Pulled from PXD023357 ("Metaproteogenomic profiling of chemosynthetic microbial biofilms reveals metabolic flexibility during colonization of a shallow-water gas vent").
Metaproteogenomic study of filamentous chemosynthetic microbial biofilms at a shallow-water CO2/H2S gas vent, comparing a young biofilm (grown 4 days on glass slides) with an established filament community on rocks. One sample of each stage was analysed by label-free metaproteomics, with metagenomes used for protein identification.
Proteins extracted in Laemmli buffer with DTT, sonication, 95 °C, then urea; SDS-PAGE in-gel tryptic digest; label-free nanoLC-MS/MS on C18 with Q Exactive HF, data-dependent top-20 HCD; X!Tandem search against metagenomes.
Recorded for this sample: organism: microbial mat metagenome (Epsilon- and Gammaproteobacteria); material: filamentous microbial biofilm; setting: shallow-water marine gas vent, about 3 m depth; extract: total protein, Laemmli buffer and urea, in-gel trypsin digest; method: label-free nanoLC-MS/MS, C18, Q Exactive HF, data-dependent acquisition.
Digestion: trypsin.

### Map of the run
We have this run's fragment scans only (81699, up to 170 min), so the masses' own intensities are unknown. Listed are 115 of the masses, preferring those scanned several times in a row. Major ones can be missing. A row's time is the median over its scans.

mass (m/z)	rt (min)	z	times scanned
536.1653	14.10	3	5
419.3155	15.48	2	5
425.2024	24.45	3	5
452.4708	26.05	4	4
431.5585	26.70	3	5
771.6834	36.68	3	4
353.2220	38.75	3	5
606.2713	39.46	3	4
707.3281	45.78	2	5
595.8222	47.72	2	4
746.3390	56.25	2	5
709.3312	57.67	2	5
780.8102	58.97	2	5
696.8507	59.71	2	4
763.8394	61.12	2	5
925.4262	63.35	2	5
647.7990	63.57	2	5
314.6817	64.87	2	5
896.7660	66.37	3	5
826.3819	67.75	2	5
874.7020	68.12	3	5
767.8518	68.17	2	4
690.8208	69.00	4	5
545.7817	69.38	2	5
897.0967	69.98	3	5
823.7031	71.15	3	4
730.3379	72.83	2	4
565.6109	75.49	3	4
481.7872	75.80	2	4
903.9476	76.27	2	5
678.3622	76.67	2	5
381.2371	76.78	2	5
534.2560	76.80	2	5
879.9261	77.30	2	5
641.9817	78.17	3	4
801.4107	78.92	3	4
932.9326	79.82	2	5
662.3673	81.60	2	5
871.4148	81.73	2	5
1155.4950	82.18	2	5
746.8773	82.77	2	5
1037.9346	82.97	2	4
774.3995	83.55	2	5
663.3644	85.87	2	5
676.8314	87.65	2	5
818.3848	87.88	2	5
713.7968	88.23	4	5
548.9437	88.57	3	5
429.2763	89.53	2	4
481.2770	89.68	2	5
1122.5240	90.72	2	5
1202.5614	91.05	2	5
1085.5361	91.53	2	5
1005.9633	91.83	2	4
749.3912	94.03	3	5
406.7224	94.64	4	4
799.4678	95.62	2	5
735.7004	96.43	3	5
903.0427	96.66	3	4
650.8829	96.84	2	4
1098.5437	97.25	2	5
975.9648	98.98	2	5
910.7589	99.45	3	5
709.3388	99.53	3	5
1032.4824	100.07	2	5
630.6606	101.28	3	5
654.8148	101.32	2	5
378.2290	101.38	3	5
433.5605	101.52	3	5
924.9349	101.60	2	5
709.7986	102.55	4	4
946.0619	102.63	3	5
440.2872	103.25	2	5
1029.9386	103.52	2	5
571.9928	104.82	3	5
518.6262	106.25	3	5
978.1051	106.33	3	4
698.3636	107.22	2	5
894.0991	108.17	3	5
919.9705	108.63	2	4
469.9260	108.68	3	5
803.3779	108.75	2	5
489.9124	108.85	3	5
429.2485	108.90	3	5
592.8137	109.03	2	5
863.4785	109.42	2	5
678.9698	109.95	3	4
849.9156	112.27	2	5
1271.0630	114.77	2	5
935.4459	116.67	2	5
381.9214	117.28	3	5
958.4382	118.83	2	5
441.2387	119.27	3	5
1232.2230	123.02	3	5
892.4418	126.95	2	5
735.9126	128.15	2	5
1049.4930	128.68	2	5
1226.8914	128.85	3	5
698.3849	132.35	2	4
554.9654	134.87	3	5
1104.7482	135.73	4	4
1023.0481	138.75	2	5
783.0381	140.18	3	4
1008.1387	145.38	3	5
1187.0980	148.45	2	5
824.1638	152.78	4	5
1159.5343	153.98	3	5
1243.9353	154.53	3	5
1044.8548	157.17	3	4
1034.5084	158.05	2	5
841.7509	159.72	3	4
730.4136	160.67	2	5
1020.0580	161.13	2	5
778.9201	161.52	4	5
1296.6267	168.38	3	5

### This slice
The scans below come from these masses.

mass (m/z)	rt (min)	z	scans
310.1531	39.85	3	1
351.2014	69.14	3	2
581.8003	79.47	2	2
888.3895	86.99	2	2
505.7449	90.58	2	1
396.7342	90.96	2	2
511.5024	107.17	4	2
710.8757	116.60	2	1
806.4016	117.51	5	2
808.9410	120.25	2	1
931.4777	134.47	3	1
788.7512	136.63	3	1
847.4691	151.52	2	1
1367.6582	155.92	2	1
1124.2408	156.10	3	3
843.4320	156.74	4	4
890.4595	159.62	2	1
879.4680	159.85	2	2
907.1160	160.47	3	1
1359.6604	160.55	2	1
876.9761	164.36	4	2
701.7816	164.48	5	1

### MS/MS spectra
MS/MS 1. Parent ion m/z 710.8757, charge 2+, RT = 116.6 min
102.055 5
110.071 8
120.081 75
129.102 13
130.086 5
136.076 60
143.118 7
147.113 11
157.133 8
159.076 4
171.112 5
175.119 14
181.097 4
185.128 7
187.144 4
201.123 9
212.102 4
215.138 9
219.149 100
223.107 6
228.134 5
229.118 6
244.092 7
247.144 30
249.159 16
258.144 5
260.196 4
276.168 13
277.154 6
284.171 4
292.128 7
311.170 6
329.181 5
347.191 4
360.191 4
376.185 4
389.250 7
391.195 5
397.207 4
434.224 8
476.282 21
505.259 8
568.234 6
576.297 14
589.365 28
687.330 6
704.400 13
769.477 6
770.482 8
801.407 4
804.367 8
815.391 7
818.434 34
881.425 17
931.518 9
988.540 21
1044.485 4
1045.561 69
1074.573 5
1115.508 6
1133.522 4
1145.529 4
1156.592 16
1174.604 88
Peak identities: [(102.06, "immonium E"), (120.08, "immonium F"), (143.12, "GL-28 internal"), (171.11, "GL internal"), (175.12, "y1"), (187.14, "IT-28 internal"), (201.12, "LS internal"), (215.14, "IT internal"), (219.15, "a2"), (228.13, "LN internal"), (229.12, "VE internal"), (244.09, "EGG internal"), (247.14, "b2"), (276.17, "y2"), (376.19, "b3"), (389.25, "y3"), (476.28, "y4"), (589.37, "y5"), (801.41, "y7-17"), (818.43, "y7"), (931.52, "y8"), (988.54, "y9"), (1045.56, "y10"), (1156.59, "y11-18"), (1174.60, "y11")]
Proposed sequence: FVEGGLNDLSITR (0.99)

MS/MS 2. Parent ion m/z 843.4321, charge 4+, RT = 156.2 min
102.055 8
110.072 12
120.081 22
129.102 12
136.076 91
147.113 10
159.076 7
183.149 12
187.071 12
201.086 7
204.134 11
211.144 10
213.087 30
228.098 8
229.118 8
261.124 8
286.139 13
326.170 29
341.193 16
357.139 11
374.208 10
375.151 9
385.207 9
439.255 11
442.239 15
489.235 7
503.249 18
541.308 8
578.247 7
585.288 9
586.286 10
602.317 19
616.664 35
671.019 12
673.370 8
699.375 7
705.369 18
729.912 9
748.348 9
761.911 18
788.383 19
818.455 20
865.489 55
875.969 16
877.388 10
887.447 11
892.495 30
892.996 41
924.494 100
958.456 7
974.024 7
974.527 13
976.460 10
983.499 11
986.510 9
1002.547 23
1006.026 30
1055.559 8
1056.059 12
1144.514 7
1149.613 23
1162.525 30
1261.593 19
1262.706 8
Peak identities: [(102.06, "immonium E"), (110.07, "immonium H"), (129.10, "y1-18"), (136.08, "immonium Y"), (147.11, "y1"), (159.08, "b2"), (183.15, "PI-28 internal"), (187.07, "GE internal"), (204.13, "y2"), (211.14, "PI internal"), (213.09, "PD internal"), (228.10, "b3-18"), (229.12, "EV internal"), (261.12, "YP internal"), (286.14, "EVG internal"), (326.17, "PDI internal"), (341.19, "y3"), (357.14, "b4-18"), (374.21, "PIY internal"), (375.15, "b4"), (385.21, "VGEV internal"), (439.26, "PDII internal"), (442.24, "y4"), (489.24, "YPDI internal"), (503.25, "EPIY internal"), (541.31, "y5"), (585.29, "b6"), (602.32, "PIYEV internal"), (616.66, "y16^3+"), (671.02, "y17^3+"), (705.37, "y12^2+"), (748.35, "b7"), (761.91, "y13^2+"), (818.46, "y14^2+"), (865.49, "y8"), (875.97, "y15^2+"), (877.39, "b8"), (924.49, "y16^2+"), (958.46, "b9-18"), (976.46, "b9"), (1002.55, "y9"), (1006.03, "y17^2+"), (1055.56, "y18^2+"), (1056.06, "y18^2+ M+1"), (1144.51, "b11-18"), (1162.53, "b11"), (1261.59, "b12")]
Proposed sequence: ASSEPIYEVGEVVYPDIIMIYHPQVVTHGK (0.99)

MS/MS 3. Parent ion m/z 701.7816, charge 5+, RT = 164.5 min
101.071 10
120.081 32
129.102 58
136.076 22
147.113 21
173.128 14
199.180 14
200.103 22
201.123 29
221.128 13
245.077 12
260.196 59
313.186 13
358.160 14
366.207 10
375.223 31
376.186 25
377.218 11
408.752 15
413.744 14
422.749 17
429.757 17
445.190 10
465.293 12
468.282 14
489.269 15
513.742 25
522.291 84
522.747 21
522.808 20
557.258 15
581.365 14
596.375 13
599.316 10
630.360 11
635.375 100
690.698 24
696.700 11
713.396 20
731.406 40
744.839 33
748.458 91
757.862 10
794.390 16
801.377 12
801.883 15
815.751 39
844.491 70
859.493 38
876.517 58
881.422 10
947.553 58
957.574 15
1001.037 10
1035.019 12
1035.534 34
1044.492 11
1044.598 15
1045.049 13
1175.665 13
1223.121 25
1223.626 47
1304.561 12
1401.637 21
Peak identities: [(101.07, "immonium Q"), (120.08, "immonium F"), (129.10, "y1-18"), (136.08, "immonium Y"), (147.11, "y1"), (173.13, "VT-28 internal"), (200.10, "AQ internal"), (201.12, "VT internal"), (221.13, "a2"), (245.08, "ED internal"), (260.20, "y2"), (313.19, "LAQ internal"), (358.16, "IED internal"), (366.21, "b7^2+"), (375.22, "y3"), (376.19, "IFD internal"), (377.22, "b3"), (413.74, "b8-18^2+"), (422.75, "b8^2+"), (429.76, "y7-18^2+"), (445.19, "SIED internal"), (468.28, "PGVTL internal"), (489.27, "LIFD internal"), (522.29, "y4"), (522.81, "b10^2+"), (581.37, "PGVTLI internal"), (630.36, "b6"), (635.38, "y5"), (696.70, "b19^3+"), (713.40, "b7-18"), (731.41, "b7"), (748.46, "y6"), (815.75, "b22^3+"), (844.49, "b8"), (859.49, "y7-17"), (876.52, "y7"), (947.55, "y8"), (957.57, "b9"), (1001.04, "b18^2+"), (1035.53, "b19-18^2+"), (1044.60, "b10"), (1175.67, "y10"), (1223.12, "b22^2+"), (1223.63, "b22^2+ M+1")]
Proposed sequence: FTKPGVTLISPPPHHDIYSIEDLAQLIFDLK (0.99)

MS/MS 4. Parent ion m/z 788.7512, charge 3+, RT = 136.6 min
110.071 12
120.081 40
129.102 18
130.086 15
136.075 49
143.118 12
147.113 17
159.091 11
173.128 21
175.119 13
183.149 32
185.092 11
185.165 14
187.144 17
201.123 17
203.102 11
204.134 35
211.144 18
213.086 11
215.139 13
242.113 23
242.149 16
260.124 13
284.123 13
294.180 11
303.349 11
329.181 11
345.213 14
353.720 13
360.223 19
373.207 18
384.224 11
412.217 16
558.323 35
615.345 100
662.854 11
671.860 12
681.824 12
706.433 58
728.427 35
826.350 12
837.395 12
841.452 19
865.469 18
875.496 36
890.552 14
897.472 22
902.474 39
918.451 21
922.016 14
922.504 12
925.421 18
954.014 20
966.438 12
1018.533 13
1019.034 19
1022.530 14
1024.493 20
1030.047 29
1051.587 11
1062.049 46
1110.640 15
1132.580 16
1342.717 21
Peak identities: [(120.08, "immonium F"), (129.10, "y1-18"), (130.09, "y1-17"), (147.11, "y1"), (173.13, "LS-28 internal"), (183.15, "PI-28 internal"), (201.12, "LS internal"), (204.13, "y2"), (211.14, "PI internal"), (242.15, "b3"), (329.18, "b4"), (360.22, "y4"), (412.22, "PTGVG internal"), (558.32, "y6"), (615.35, "y7"), (662.85, "b13-18^2+"), (671.86, "b13^2+"), (728.43, "y8"), (841.45, "b8"), (865.47, "y17-64^2+"), (875.50, "y9"), (897.47, "y17^2+"), (922.02, "y18-64^2+"), (954.01, "y18^2+"), (1018.53, "y19^2+"), (1019.03, "y19^2+ M+1"), (1022.53, "y10"), (1030.05, "y20-64^2+"), (1051.59, "b10"), (1062.05, "y20^2+"), (1342.72, "b13")]
Proposed sequence: AGLSELNRPIGSFM(+15.99)FLGPTGVGK (0.99)

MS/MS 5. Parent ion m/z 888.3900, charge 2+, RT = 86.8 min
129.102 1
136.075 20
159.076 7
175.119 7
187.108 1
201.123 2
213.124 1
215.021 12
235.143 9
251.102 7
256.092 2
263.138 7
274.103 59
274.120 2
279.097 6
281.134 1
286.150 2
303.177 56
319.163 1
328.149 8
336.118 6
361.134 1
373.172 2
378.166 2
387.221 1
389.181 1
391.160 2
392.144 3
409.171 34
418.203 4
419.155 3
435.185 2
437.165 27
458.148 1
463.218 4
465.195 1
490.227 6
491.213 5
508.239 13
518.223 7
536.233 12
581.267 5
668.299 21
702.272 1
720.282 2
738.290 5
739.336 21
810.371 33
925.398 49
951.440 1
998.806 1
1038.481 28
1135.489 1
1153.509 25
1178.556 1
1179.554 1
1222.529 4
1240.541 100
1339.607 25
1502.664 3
Peak identities: none
Proposed sequence: not identified

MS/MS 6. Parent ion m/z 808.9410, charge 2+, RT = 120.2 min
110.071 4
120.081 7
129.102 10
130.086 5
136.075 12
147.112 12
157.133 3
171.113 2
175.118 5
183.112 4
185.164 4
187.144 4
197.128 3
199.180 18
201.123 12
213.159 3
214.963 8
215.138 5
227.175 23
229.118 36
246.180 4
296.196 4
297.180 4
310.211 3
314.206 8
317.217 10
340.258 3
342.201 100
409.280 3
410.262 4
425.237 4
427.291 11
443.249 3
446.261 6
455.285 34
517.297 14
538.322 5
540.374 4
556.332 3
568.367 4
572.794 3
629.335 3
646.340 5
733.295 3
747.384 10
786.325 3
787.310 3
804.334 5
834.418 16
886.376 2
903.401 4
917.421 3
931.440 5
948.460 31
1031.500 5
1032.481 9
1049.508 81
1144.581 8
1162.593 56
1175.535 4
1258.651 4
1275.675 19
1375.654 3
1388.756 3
Peak identities: [(129.10, "y1-18"), (130.09, "y1-17"), (147.11, "y1"), (171.11, "AV internal"), (187.14, "LT-28 internal"), (197.13, "LT-18 internal"), (199.18, "IL-28 internal"), (201.12, "a2"), (215.14, "LT internal"), (227.18, "IL internal"), (229.12, "b2"), (246.18, "y2"), (314.21, "a3"), (317.22, "y3"), (340.26, "ILL internal"), (342.20, "b3"), (427.29, "a4"), (446.26, "y4"), (455.29, "b4"), (517.30, "y5"), (540.37, "a5"), (568.37, "b5"), (572.79, "y11-18^2+"), (629.34, "y12-18^2+"), (646.34, "y6"), (747.38, "y7"), (834.42, "y8"), (931.44, "y9-17"), (948.46, "y9"), (1031.50, "y10-18"), (1032.48, "y10-17"), (1049.51, "y10"), (1144.58, "y11-18"), (1162.59, "y11"), (1258.65, "y12-17"), (1275.68, "y12"), (1388.76, "y13")]
Proposed sequence: IDILLTNSTEAEAVK (0.99)

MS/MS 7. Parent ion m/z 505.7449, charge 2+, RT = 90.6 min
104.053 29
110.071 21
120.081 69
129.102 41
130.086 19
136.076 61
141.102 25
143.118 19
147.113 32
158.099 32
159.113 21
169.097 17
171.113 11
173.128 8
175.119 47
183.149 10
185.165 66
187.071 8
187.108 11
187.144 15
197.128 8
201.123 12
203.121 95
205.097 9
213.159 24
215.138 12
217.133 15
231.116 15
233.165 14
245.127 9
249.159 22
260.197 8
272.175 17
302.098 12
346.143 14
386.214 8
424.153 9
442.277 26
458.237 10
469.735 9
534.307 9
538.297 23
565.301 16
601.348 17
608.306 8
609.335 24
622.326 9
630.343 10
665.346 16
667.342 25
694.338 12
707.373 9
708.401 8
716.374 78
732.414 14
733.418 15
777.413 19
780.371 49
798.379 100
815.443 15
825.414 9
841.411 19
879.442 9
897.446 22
Peak identities: [(104.05, "immonium M"), (175.12, "y1"), (203.12, "a2"), (231.12, "b2"), (346.14, "b3"), (534.31, "y4"), (601.35, "y5-64"), (665.35, "y5"), (716.37, "y6-64"), (780.37, "y6"), (815.44, "y7-64"), (879.44, "y7")]
Proposed sequence: MVDMVM(+15.99)IR (0.98)

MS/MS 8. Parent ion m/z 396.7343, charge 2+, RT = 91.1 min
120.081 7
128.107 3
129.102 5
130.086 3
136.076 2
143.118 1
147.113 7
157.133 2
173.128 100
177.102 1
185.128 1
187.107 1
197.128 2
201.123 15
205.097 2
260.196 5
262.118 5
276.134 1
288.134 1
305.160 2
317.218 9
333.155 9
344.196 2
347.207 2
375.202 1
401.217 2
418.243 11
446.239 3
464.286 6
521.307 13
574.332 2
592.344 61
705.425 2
Peak identities: [(120.08, "immonium F"), (129.10, "y1-18"), (130.09, "y1-17"), (147.11, "y1"), (157.13, "LA-28 internal"), (173.13, "a2"), (177.10, "GF-28 internal"), (185.13, "LA internal"), (201.12, "b2"), (205.10, "GF internal"), (260.20, "y2"), (262.12, "GFG internal"), (276.13, "AGF internal"), (317.22, "y3"), (333.16, "AGFG internal"), (375.20, "GFGL internal"), (464.29, "y4"), (521.31, "y5"), (592.34, "y6"), (705.43, "y7")]
Proposed sequence: SLAGFGLK (0.99)

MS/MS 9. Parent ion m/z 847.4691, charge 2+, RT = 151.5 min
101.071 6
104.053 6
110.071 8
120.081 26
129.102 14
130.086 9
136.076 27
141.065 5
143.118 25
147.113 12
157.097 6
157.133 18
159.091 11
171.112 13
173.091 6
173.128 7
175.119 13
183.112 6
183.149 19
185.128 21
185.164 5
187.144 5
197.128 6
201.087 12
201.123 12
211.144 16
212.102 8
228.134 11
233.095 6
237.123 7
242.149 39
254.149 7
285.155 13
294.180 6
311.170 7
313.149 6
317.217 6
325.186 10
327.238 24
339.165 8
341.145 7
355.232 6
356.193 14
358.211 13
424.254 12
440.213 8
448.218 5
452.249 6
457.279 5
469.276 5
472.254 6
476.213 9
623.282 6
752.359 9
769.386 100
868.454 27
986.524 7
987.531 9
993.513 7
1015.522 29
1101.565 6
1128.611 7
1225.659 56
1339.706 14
Peak identities: [(120.08, "immonium F"), (129.10, "y1-18"), (130.09, "y1-17"), (136.08, "immonium Y"), (147.11, "y1"), (157.13, "a2"), (185.13, "b2"), (242.15, "b3"), (285.16, "GLN internal"), (294.18, "y2"), (325.19, "LNP internal"), (327.24, "a4"), (355.23, "b4"), (358.21, "PLF internal"), (440.21, "y3-17"), (452.25, "b5-17"), (469.28, "b5"), (472.25, "NPLF internal"), (868.45, "y7"), (1015.52, "y8"), (1128.61, "y9"), (1225.66, "y10"), (1339.71, "y11")]
Proposed sequence: ALGLNPLFIPSNYFK (0.99)

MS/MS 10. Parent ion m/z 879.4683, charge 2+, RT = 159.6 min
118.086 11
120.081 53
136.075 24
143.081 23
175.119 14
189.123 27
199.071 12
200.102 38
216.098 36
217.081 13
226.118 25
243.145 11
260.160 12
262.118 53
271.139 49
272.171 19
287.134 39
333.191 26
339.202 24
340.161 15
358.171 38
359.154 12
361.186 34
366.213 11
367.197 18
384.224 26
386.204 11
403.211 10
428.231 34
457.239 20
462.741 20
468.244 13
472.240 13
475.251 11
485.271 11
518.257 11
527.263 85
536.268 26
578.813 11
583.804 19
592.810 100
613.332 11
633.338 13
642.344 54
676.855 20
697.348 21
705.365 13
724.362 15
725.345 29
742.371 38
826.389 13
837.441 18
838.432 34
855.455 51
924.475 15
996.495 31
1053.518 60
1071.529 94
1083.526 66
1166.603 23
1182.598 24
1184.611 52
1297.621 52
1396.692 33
Peak identities: [(118.09, "y1"), (189.12, "y2"), (200.10, "b2"), (216.10, "SGA internal"), (243.15, "a3"), (260.16, "y3"), (271.14, "b3"), (287.13, "SGAA internal"), (359.15, "TQE internal"), (366.21, "b4-18"), (367.20, "b4-17"), (384.22, "b4"), (457.24, "y6-18"), (468.24, "b5-17"), (472.24, "ITQE internal"), (475.25, "y6"), (485.27, "b5"), (613.33, "b6"), (724.36, "b7-18"), (725.35, "b7-17"), (742.37, "b7"), (837.44, "b8-18"), (838.43, "b8-17"), (855.46, "b8"), (924.48, "b9-18"), (1053.52, "b10-18"), (1071.53, "b10"), (1166.60, "b11-18"), (1184.61, "b11")]
Proposed sequence: QAAITQEISEIVSGAAAV (0.99)
Further peaks fit a co-eluting peptide: GGFVVDVSGLEFFMPR/2 at m/z 878.94, with y1 175.12, b3 262.12, y2 272.17, b4 361.19, y3 403.21, y5 697.35, y6 826.39, y8 996.50, y9 1083.53, y10 1182.60, y11 1297.62, y12 1396.69

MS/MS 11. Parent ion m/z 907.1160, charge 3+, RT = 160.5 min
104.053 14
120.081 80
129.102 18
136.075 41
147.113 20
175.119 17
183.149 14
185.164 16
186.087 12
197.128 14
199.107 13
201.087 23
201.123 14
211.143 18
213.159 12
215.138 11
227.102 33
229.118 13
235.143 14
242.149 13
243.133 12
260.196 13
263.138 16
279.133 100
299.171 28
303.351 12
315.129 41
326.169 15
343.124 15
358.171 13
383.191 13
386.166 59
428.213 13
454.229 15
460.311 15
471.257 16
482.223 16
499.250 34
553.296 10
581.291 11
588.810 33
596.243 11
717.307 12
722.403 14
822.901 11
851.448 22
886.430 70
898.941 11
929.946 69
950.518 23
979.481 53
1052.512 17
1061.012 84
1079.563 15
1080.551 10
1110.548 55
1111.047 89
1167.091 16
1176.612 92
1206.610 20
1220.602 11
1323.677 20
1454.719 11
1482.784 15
Peak identities: [(104.05, "immonium M"), (120.08, "immonium F"), (129.10, "y1-18"), (136.08, "immonium Y"), (147.11, "y1"), (260.20, "y2"), (299.17, "GLQ internal"), (326.17, "PEV internal"), (386.17, "QEQ internal"), (428.21, "GLQE internal"), (460.31, "y4"), (499.25, "LQEQ internal"), (588.81, "y10^2+"), (596.24, "b5"), (717.31, "PEVEFD internal"), (722.40, "y6"), (851.45, "y7"), (950.52, "y8"), (1079.56, "y9"), (1176.61, "y10"), (1323.68, "y11"), (1454.72, "y12")]
Proposed sequence: GNYNFGLQEQLMFPEVEFDSIIK isolated at M+1 (0.85)

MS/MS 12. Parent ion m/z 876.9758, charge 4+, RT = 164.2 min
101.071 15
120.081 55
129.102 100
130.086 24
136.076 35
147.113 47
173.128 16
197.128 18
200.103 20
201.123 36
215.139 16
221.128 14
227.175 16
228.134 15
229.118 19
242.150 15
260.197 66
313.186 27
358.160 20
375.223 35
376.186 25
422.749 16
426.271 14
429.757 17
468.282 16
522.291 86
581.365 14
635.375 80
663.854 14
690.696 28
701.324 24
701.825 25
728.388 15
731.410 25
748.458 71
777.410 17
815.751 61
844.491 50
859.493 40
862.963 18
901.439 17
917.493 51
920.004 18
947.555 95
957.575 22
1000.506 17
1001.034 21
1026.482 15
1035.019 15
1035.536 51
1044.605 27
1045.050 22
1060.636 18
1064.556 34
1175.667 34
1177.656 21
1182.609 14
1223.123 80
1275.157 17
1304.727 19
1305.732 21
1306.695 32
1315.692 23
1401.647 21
The same neutral mass as scan 3, at another charge and at about the same time. The peaks in common include scan 3's y1, y2, y3, y4, y5, y6, y8 and y10.
Peak identities: [(101.07, "immonium Q"), (120.08, "immonium F"), (129.10, "y1-18"), (130.09, "y1-17"), (136.08, "immonium Y"), (147.11, "y1"), (173.13, "VT-28 internal"), (197.13, "TL-18 internal"), (200.10, "AQ internal"), (201.12, "VT internal"), (215.14, "TL internal"), (221.13, "a2"), (227.18, "LI internal"), (229.12, "DI internal"), (242.15, "QL internal"), (260.20, "y2"), (313.19, "LAQ internal"), (358.16, "IED internal"), (375.22, "y3"), (376.19, "IFD internal"), (422.75, "b8^2+"), (426.27, "LAQL internal"), (429.76, "y7-18^2+"), (468.28, "PGVTL internal"), (522.29, "y4"), (581.37, "PGVTLI internal"), (635.38, "y5"), (731.41, "b7"), (748.46, "y6"), (777.41, "b21^3+"), (815.75, "b22^3+"), (844.49, "b8"), (859.49, "y7-17"), (862.96, "b16^2+"), (947.56, "y8"), (957.58, "b9"), (1001.03, "b18^2+"), (1035.54, "b19-18^2+"), (1044.61, "b10"), (1060.64, "y9"), (1175.67, "y10"), (1182.61, "y20^2+"), (1223.12, "b22^2+")]
Proposed sequence: FTKPGVTLISPPPHHDIYSIEDLAQLIFDLK (0.99)

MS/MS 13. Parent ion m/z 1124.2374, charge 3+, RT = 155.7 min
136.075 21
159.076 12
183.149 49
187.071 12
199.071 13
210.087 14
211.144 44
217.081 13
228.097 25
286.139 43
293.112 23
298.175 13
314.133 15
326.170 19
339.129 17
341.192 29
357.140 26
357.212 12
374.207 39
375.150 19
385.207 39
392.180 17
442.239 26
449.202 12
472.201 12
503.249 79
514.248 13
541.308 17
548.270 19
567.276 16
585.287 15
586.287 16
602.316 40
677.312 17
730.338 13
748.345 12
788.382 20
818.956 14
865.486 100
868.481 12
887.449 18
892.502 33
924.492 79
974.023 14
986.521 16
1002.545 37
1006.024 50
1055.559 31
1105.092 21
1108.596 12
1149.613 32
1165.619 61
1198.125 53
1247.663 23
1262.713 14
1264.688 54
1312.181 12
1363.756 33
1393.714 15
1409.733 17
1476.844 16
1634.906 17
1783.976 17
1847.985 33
Same neutral mass as scan 2, in a different charge state and at about the same time. Shared peaks include that scan's y3, y4, y5, y8, y9, y16^2+, y17^2+ and y18^2+.
Peak identities: [(136.08, "immonium Y"), (159.08, "b2"), (183.15, "PI-28 internal"), (187.07, "GE internal"), (199.07, "SE-18 internal"), (211.14, "PI internal"), (217.08, "SE internal"), (228.10, "b3-18"), (286.14, "EVG internal"), (293.11, "YE internal"), (314.13, "SEP internal"), (326.17, "PDI internal"), (341.19, "y3"), (357.14, "b4-18"), (374.21, "PIY internal"), (375.15, "b4"), (385.21, "VGEV internal"), (392.18, "YEV internal"), (442.24, "y4"), (449.20, "YEVG internal"), (472.20, "b5"), (503.25, "EPIY internal"), (541.31, "y5"), (567.28, "b6-18"), (585.29, "b6"), (602.32, "PIYEV internal"), (730.34, "b7-18"), (748.35, "b7"), (865.49, "y8"), (924.49, "y16^2+"), (1002.55, "y9"), (1006.02, "y17^2+"), (1055.56, "y18^2+"), (1105.09, "y19^2+"), (1165.62, "y10"), (1198.13, "y21^2+"), (1247.66, "y22^2+"), (1312.18, "y23^2+"), (1393.71, "y24^2+"), (1409.73, "y12"), (1847.99, "y16")]
Proposed sequence: ASSEPIYEVGEVVYPDIIMIYHPQVVTHGK (0.99)

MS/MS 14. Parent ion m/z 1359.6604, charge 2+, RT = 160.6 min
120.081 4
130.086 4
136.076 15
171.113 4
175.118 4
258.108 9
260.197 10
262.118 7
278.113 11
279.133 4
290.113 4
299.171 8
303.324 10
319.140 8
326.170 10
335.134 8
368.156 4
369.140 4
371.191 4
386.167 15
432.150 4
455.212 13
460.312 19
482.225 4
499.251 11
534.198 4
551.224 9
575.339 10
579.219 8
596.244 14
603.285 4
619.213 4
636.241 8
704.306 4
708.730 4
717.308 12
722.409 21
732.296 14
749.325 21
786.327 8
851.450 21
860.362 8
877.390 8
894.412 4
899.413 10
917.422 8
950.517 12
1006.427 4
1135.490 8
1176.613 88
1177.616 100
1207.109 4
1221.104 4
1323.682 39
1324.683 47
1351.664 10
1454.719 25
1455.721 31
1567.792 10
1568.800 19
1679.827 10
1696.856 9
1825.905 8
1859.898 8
Peak identities: [(120.08, "immonium F"), (130.09, "y1-17"), (136.08, "immonium Y"), (171.11, "GL internal"), (258.11, "QE internal"), (260.20, "y2"), (262.12, "NF internal"), (278.11, "NY internal"), (299.17, "GLQ internal"), (319.14, "NFG internal"), (326.17, "PEV internal"), (335.13, "b3"), (368.16, "QEQ-18 internal"), (371.19, "LQE internal"), (386.17, "QEQ internal"), (432.15, "b4-17"), (455.21, "PEVE internal"), (460.31, "y4"), (499.25, "LQEQ internal"), (575.34, "y5"), (579.22, "b5-17"), (596.24, "b5"), (636.24, "b6-17"), (717.31, "PEVEFD internal"), (722.41, "y6"), (749.33, "b7-17"), (851.45, "y7"), (877.39, "b8-17"), (894.41, "b8"), (950.52, "y8"), (1006.43, "b9-17"), (1176.61, "y10"), (1177.62, "y10 M+1"), (1323.68, "y11"), (1324.68, "y11 M+1"), (1454.72, "y12"), (1455.72, "y12 M+1"), (1567.79, "y13"), (1568.80, "y13 M+1")]
Proposed sequence: GNYNFGLQEQLMFPEVEFDSIIK (0.98)

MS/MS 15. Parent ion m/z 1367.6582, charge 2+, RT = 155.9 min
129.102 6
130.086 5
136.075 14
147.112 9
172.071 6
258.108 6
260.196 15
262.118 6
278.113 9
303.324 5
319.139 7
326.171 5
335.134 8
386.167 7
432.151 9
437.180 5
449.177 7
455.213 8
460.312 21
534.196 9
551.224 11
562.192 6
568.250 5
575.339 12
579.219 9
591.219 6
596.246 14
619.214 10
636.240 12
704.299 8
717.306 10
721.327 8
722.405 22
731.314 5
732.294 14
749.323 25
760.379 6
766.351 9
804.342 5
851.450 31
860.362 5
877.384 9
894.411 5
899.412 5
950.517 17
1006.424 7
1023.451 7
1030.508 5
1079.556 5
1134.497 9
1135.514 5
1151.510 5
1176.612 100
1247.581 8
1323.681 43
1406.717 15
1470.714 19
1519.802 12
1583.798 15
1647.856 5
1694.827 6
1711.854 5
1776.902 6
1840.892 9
Against scan 14, this peptide measures about 16.00 Da heavier. The peaks in common include that scan's y2, y4, y5, y6, y7, y8, y10 and y11. Shifted by that mass: scan 14's y12 to 1470.71, y13 to 1583.80.
Peak identities: [(129.10, "y1-18"), (130.09, "y1-17"), (136.08, "immonium Y"), (147.11, "y1"), (172.07, "b2"), (258.11, "QE internal"), (260.20, "y2"), (262.12, "NF internal"), (278.11, "NY internal"), (319.14, "NFG internal"), (326.17, "PEV internal"), (335.13, "b3"), (386.17, "QEQ internal"), (432.15, "b4-17"), (449.18, "b4"), (455.21, "PEVE internal"), (460.31, "y4"), (568.25, "a5"), (575.34, "y5"), (579.22, "b5-17"), (596.25, "b5"), (636.24, "b6-17"), (717.31, "PEVEFD internal"), (722.41, "y6"), (749.32, "b7-17"), (766.35, "b7"), (851.45, "y7"), (877.38, "b8-17"), (894.41, "b8"), (950.52, "y8"), (1006.42, "b9-17"), (1023.45, "b9"), (1079.56, "y9"), (1151.51, "b10"), (1176.61, "y10"), (1323.68, "y11"), (1406.72, "y12-64"), (1470.71, "y12"), (1519.80, "y13-64"), (1583.80, "y13"), (1647.86, "y14-64"), (1694.83, "y14-17"), (1711.85, "y14"), (1776.90, "y15-64"), (1840.89, "y15")]
Proposed sequence: GNYNFGLQEQLM(+15.99)FPEVEFDSIIK (0.99)

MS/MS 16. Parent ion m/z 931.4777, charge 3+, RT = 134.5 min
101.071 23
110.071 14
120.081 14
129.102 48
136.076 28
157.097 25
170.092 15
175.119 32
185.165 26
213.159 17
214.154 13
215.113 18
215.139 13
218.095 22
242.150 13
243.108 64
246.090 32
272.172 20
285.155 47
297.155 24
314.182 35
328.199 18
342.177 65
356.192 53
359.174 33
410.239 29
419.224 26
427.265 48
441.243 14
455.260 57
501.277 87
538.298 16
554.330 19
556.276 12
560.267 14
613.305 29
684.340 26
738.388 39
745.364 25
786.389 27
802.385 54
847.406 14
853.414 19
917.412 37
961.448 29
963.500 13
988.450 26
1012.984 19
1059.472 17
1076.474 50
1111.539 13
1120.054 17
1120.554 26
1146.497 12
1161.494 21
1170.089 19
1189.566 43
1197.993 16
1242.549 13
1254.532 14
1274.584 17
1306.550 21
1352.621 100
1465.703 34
Peak identities: [(110.07, "immonium H"), (129.10, "a2"), (136.08, "immonium Y"), (157.10, "b2"), (242.15, "GAI internal"), (243.11, "GGGA internal"), (285.16, "GNL internal"), (314.18, "a5"), (342.18, "b5"), (419.22, "y4"), (427.27, "a6"), (455.26, "b6"), (554.33, "b7"), (613.31, "y6"), (684.34, "y7"), (847.41, "y8"), (961.45, "y9"), (1012.98, "y19^2+"), (1076.47, "y10"), (1111.54, "y21-17^2+"), (1120.05, "y21^2+"), (1120.55, "y21^2+ M+1"), (1189.57, "y11"), (1352.62, "y12"), (1465.70, "y13")]
Proposed sequence: VGGGAIVTLSSTGNLIYIDNYAGHGTNK (0.99)
Further peaks fit a co-eluting peptide: NMITGAAQMDGAILVC(+57.02)SAADGPM(+15.99)PQTR/3 at m/z 931.43, with y1 175.12, b2 246.09, b3 359.17, y4 501.28, y6 745.36, y7 802.39, y8 917.41, y9 988.45, b12 1161.49, b13 1274.58, y12 1306.55

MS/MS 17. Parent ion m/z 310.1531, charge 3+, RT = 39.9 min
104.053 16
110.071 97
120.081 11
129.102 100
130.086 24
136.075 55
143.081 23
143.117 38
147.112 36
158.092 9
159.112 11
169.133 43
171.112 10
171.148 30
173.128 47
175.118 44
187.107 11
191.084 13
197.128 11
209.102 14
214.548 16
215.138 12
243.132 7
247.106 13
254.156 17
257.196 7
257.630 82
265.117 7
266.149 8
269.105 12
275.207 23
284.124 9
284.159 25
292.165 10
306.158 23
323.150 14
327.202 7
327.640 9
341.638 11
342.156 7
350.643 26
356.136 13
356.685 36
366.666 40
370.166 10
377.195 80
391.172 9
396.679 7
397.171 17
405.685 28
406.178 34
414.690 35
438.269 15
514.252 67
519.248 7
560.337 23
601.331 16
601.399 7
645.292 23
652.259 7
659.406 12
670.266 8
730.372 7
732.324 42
Peak identities: [(104.05, "immonium M"), (110.07, "immonium H"), (158.09, "y1-17"), (159.11, "VS-28 internal"), (169.13, "a2"), (175.12, "y1"), (187.11, "VS internal"), (197.13, "b2"), (209.10, "HA internal"), (257.63, "y4^2+"), (266.15, "b3-18"), (269.11, "MH internal"), (284.16, "b3"), (306.16, "y2"), (323.15, "y5^2+"), (356.14, "SMH internal"), (366.67, "y6^2+"), (377.20, "y3"), (514.25, "y4"), (645.29, "y5"), (732.32, "y6")]
Proposed sequence: PVSMHAMR (0.99)

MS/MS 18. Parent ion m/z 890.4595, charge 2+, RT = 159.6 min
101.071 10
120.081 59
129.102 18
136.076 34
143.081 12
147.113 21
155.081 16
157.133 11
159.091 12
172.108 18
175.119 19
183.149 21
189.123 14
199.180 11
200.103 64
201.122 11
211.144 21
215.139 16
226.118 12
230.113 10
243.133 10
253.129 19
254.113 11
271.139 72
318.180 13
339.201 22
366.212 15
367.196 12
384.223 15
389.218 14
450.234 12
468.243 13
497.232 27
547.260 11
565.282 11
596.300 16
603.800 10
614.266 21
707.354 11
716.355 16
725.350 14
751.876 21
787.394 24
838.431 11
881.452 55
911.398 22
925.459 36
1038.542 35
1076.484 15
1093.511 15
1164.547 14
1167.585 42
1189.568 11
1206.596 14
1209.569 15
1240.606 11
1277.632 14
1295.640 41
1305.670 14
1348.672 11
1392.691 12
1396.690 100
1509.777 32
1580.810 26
Against scan 10, the neutral mass is about 21.98 Da heavier. Shared peaks include scan 10's b2, b3, b4 and y2. Shifted by that mass: scan 10's b10 to 1093.51, b11 to 1206.60.
Peak identities: [(101.07, "a1"), (143.08, "AA internal"), (172.11, "a2"), (189.12, "y2"), (200.10, "b2"), (201.12, "IS internal"), (215.14, "IT internal"), (230.11, "TQ internal"), (243.13, "EI internal"), (253.13, "b3-18"), (254.11, "b3-17"), (271.14, "b3"), (366.21, "b4-18"), (367.20, "b4-17"), (384.22, "b4"), (468.24, "b5-17"), (596.30, "b6-17"), (725.35, "b7-17"), (838.43, "y9"), (881.45, "precursor-18^2+"), (925.46, "y10"), (1038.54, "y11"), (1076.48, "b10-17"), (1093.51, "b10"), (1167.59, "y12"), (1189.57, "b11-17"), (1206.60, "b11"), (1277.63, "y13-18"), (1295.64, "y13"), (1305.67, "b12"), (1392.69, "b13"), (1396.69, "y14"), (1509.78, "y15"), (1580.81, "y16")]
Proposed sequence: QAAITQEISEIVSGAAAV + a sodium ion in place of a proton (+21.982 Da) (site open) (0.90)

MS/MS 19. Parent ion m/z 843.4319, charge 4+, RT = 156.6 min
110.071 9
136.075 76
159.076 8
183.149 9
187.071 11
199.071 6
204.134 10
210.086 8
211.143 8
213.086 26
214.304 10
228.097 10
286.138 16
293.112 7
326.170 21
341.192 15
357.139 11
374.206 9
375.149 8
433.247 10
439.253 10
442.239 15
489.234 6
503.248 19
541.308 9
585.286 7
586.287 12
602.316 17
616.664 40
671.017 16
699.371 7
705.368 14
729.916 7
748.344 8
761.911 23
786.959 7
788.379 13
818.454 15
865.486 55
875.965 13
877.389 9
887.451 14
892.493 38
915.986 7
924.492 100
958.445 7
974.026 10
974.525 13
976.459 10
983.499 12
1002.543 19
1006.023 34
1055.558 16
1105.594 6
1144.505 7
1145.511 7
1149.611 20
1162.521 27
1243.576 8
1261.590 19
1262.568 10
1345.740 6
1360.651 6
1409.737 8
Same precursor as scan 2 and at about the same time. The peaks in common include scan 2's y13^2+, y14^2+, y15^2+, y16^2+, y16^3+, y17^2+, y17^3+ and y18^2+.
Peak identities: [(110.07, "immonium H"), (136.08, "immonium Y"), (159.08, "b2"), (183.15, "PI-28 internal"), (187.07, "GE internal"), (204.13, "y2"), (211.14, "PI internal"), (213.09, "PD internal"), (228.10, "b3-18"), (286.14, "EVG internal"), (293.11, "YE internal"), (326.17, "PDI internal"), (341.19, "y3"), (357.14, "b4-18"), (374.21, "PIY internal"), (375.15, "b4"), (433.25, "y8^2+"), (439.25, "PDII internal"), (442.24, "y4"), (489.23, "YPDI internal"), (503.25, "EPIY internal"), (541.31, "y5"), (585.29, "b6"), (602.32, "PIYEV internal"), (616.66, "y16^3+"), (671.02, "y17^3+"), (705.37, "y12^2+"), (748.34, "b7"), (761.91, "y13^2+"), (818.45, "y14^2+"), (865.49, "y8"), (875.97, "y15^2+"), (877.39, "b8"), (915.99, "y16-17^2+"), (924.49, "y16^2+"), (958.45, "b9-18"), (976.46, "b9"), (1002.54, "y9"), (1006.02, "y17^2+"), (1055.56, "y18^2+"), (1144.51, "b11-18"), (1145.51, "b11-18 M+1"), (1162.52, "b11"), (1243.58, "b12-18"), (1261.59, "b12"), (1360.65, "b13"), (1409.74, "y12")]
Proposed sequence: ASSEPIYEVGEVVYPDIIMIYHPQVVTHGK (0.99)

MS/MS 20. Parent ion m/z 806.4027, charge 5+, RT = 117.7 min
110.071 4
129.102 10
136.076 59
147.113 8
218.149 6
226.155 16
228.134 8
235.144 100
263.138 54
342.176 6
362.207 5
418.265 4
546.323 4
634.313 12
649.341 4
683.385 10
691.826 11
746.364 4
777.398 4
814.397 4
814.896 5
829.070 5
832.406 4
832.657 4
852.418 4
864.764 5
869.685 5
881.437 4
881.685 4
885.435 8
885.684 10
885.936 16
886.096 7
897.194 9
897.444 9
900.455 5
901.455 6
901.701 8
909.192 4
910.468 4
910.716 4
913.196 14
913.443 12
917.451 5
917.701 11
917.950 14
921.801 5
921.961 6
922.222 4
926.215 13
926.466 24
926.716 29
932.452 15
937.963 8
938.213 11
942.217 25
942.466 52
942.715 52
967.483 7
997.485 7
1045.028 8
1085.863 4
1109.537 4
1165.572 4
Peak identities: none
Proposed sequence: unassigned

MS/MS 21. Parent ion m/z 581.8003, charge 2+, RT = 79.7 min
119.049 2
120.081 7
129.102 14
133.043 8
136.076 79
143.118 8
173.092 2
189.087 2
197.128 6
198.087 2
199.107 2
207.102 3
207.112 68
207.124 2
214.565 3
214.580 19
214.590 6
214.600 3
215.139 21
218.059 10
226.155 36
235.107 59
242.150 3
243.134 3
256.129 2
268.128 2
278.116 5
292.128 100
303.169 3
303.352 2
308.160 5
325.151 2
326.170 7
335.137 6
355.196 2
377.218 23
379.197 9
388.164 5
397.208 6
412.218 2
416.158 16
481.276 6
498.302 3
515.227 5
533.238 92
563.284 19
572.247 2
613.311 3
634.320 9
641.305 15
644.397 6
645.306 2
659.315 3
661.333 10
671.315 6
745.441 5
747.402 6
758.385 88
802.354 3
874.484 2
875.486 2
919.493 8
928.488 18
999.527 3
Peak identities: [(133.04, "immonium C(cam)"), (136.08, "immonium Y"), (199.11, "PT internal"), (207.11, "a2"), (218.06, "GC(+57.02) internal"), (226.16, "PK internal"), (235.11, "b2"), (242.15, "AGL internal"), (256.13, "PTG internal"), (278.12, "y2"), (292.13, "b3"), (335.14, "y3"), (416.16, "PTGC(+57.02) internal"), (481.28, "PKPTG internal"), (515.23, "y5-18"), (533.24, "y5"), (641.31, "PKPTGC(+57.02) internal"), (661.33, "y6"), (758.39, "y7"), (928.49, "y9"), (999.53, "y10")]
Proposed sequence: YAGLPKPTGC(+57.02)V (0.99)

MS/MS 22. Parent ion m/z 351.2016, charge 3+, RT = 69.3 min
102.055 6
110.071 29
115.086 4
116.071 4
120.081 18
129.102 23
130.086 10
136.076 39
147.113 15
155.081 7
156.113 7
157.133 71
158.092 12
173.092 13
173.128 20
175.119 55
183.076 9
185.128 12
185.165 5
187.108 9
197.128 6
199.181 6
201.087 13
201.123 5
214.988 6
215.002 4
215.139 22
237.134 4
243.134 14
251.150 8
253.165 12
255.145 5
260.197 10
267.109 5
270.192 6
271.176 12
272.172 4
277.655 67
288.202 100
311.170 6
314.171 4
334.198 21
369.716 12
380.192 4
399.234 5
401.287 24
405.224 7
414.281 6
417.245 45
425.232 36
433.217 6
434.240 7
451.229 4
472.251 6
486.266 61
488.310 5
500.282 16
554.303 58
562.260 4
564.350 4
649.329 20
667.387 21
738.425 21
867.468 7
Peak identities: [(102.06, "a1"), (110.07, "immonium H"), (157.13, "LA-28 internal"), (158.09, "y1-17"), (175.12, "y1"), (185.13, "LA internal"), (215.14, "a2"), (243.13, "b2"), (251.15, "IH internal"), (267.11, "HE internal"), (270.19, "y2-18"), (271.18, "y2-17"), (277.66, "y4^2+"), (288.20, "y2"), (314.17, "b3"), (334.20, "y5^2+"), (369.72, "y6^2+"), (380.19, "IHE internal"), (399.23, "y3-18"), (417.25, "y3"), (451.23, "AIHE internal"), (554.30, "y4"), (667.39, "y5"), (738.43, "y6")]
Proposed sequence: ELAAIHEIR (0.99)

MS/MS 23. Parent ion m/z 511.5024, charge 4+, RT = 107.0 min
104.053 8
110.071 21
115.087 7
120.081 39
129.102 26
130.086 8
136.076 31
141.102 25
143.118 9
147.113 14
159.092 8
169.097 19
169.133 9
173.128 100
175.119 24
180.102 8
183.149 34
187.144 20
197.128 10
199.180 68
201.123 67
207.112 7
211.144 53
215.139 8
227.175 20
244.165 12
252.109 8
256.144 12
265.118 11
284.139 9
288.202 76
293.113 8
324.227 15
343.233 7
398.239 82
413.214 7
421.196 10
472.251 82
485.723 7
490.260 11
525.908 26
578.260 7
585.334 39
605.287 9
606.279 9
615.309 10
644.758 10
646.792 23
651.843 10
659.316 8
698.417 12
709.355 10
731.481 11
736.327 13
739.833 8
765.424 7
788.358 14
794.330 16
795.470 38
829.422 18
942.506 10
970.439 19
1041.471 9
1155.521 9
Peak identities: [(104.05, "immonium M"), (110.07, "immonium H"), (141.10, "PA-28 internal"), (159.09, "immonium W"), (169.10, "PA internal"), (169.13, "VP-28 internal"), (173.13, "a2"), (175.12, "y1"), (197.13, "VP internal"), (201.12, "b2"), (252.11, "HN internal"), (256.14, "PW-28 internal"), (284.14, "PW internal"), (288.20, "y2"), (421.20, "PWH internal"), (472.25, "y4-18"), (485.72, "y8^2+"), (490.26, "y4"), (525.91, "y13^3+"), (578.26, "y10^2+"), (605.29, "y5"), (606.28, "PWHNA internal"), (646.79, "y11^2+"), (736.33, "y6"), (739.83, "y12^2+"), (788.36, "y13^2+"), (970.44, "y8"), (1041.47, "y9"), (1155.52, "y10")]
Proposed sequence: SLVPAPWHNAPHMDSDLR (0.99)

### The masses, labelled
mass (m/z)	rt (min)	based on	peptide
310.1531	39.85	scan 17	PVSMHAMR
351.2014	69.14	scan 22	ELAAIHEIR
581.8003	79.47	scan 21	YAGLPKPTGC(+57.02)V
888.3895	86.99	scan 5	not assigned
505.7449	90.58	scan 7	MVDMVM(+15.99)IR
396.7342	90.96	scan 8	SLAGFGLK
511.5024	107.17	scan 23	SLVPAPWHNAPHMDSDLR
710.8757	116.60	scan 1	FVEGGLNDLSITR
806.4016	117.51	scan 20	not assigned
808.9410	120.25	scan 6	IDILLTNSTEAEAVK
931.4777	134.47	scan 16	VGGGAIVTLSSTGNLIYIDNYAGHGTNK
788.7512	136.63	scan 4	AGLSELNRPIGSFM(+15.99)FLGPTGVGK
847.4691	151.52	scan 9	ALGLNPLFIPSNYFK
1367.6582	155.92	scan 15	GNYNFGLQEQLM(+15.99)FPEVEFDSIIK
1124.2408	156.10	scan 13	ASSEPIYEVGEVVYPDIIMIYHPQVVTHGK
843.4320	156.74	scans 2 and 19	ASSEPIYEVGEVVYPDIIMIYHPQVVTHGK
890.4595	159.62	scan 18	QAAITQEISEIVSGAAAV plus a sodium ion in place of a proton (+21.982 Da), site not determined
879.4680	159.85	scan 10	QAAITQEISEIVSGAAAV
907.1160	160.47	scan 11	GNYNFGLQEQLMFPEVEFDSIIK isolated at M+1
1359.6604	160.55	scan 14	GNYNFGLQEQLMFPEVEFDSIIK
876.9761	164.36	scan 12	FTKPGVTLISPPPHHDIYSIEDLAQLIFDLK
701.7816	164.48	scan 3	FTKPGVTLISPPPHHDIYSIEDLAQLIFDLK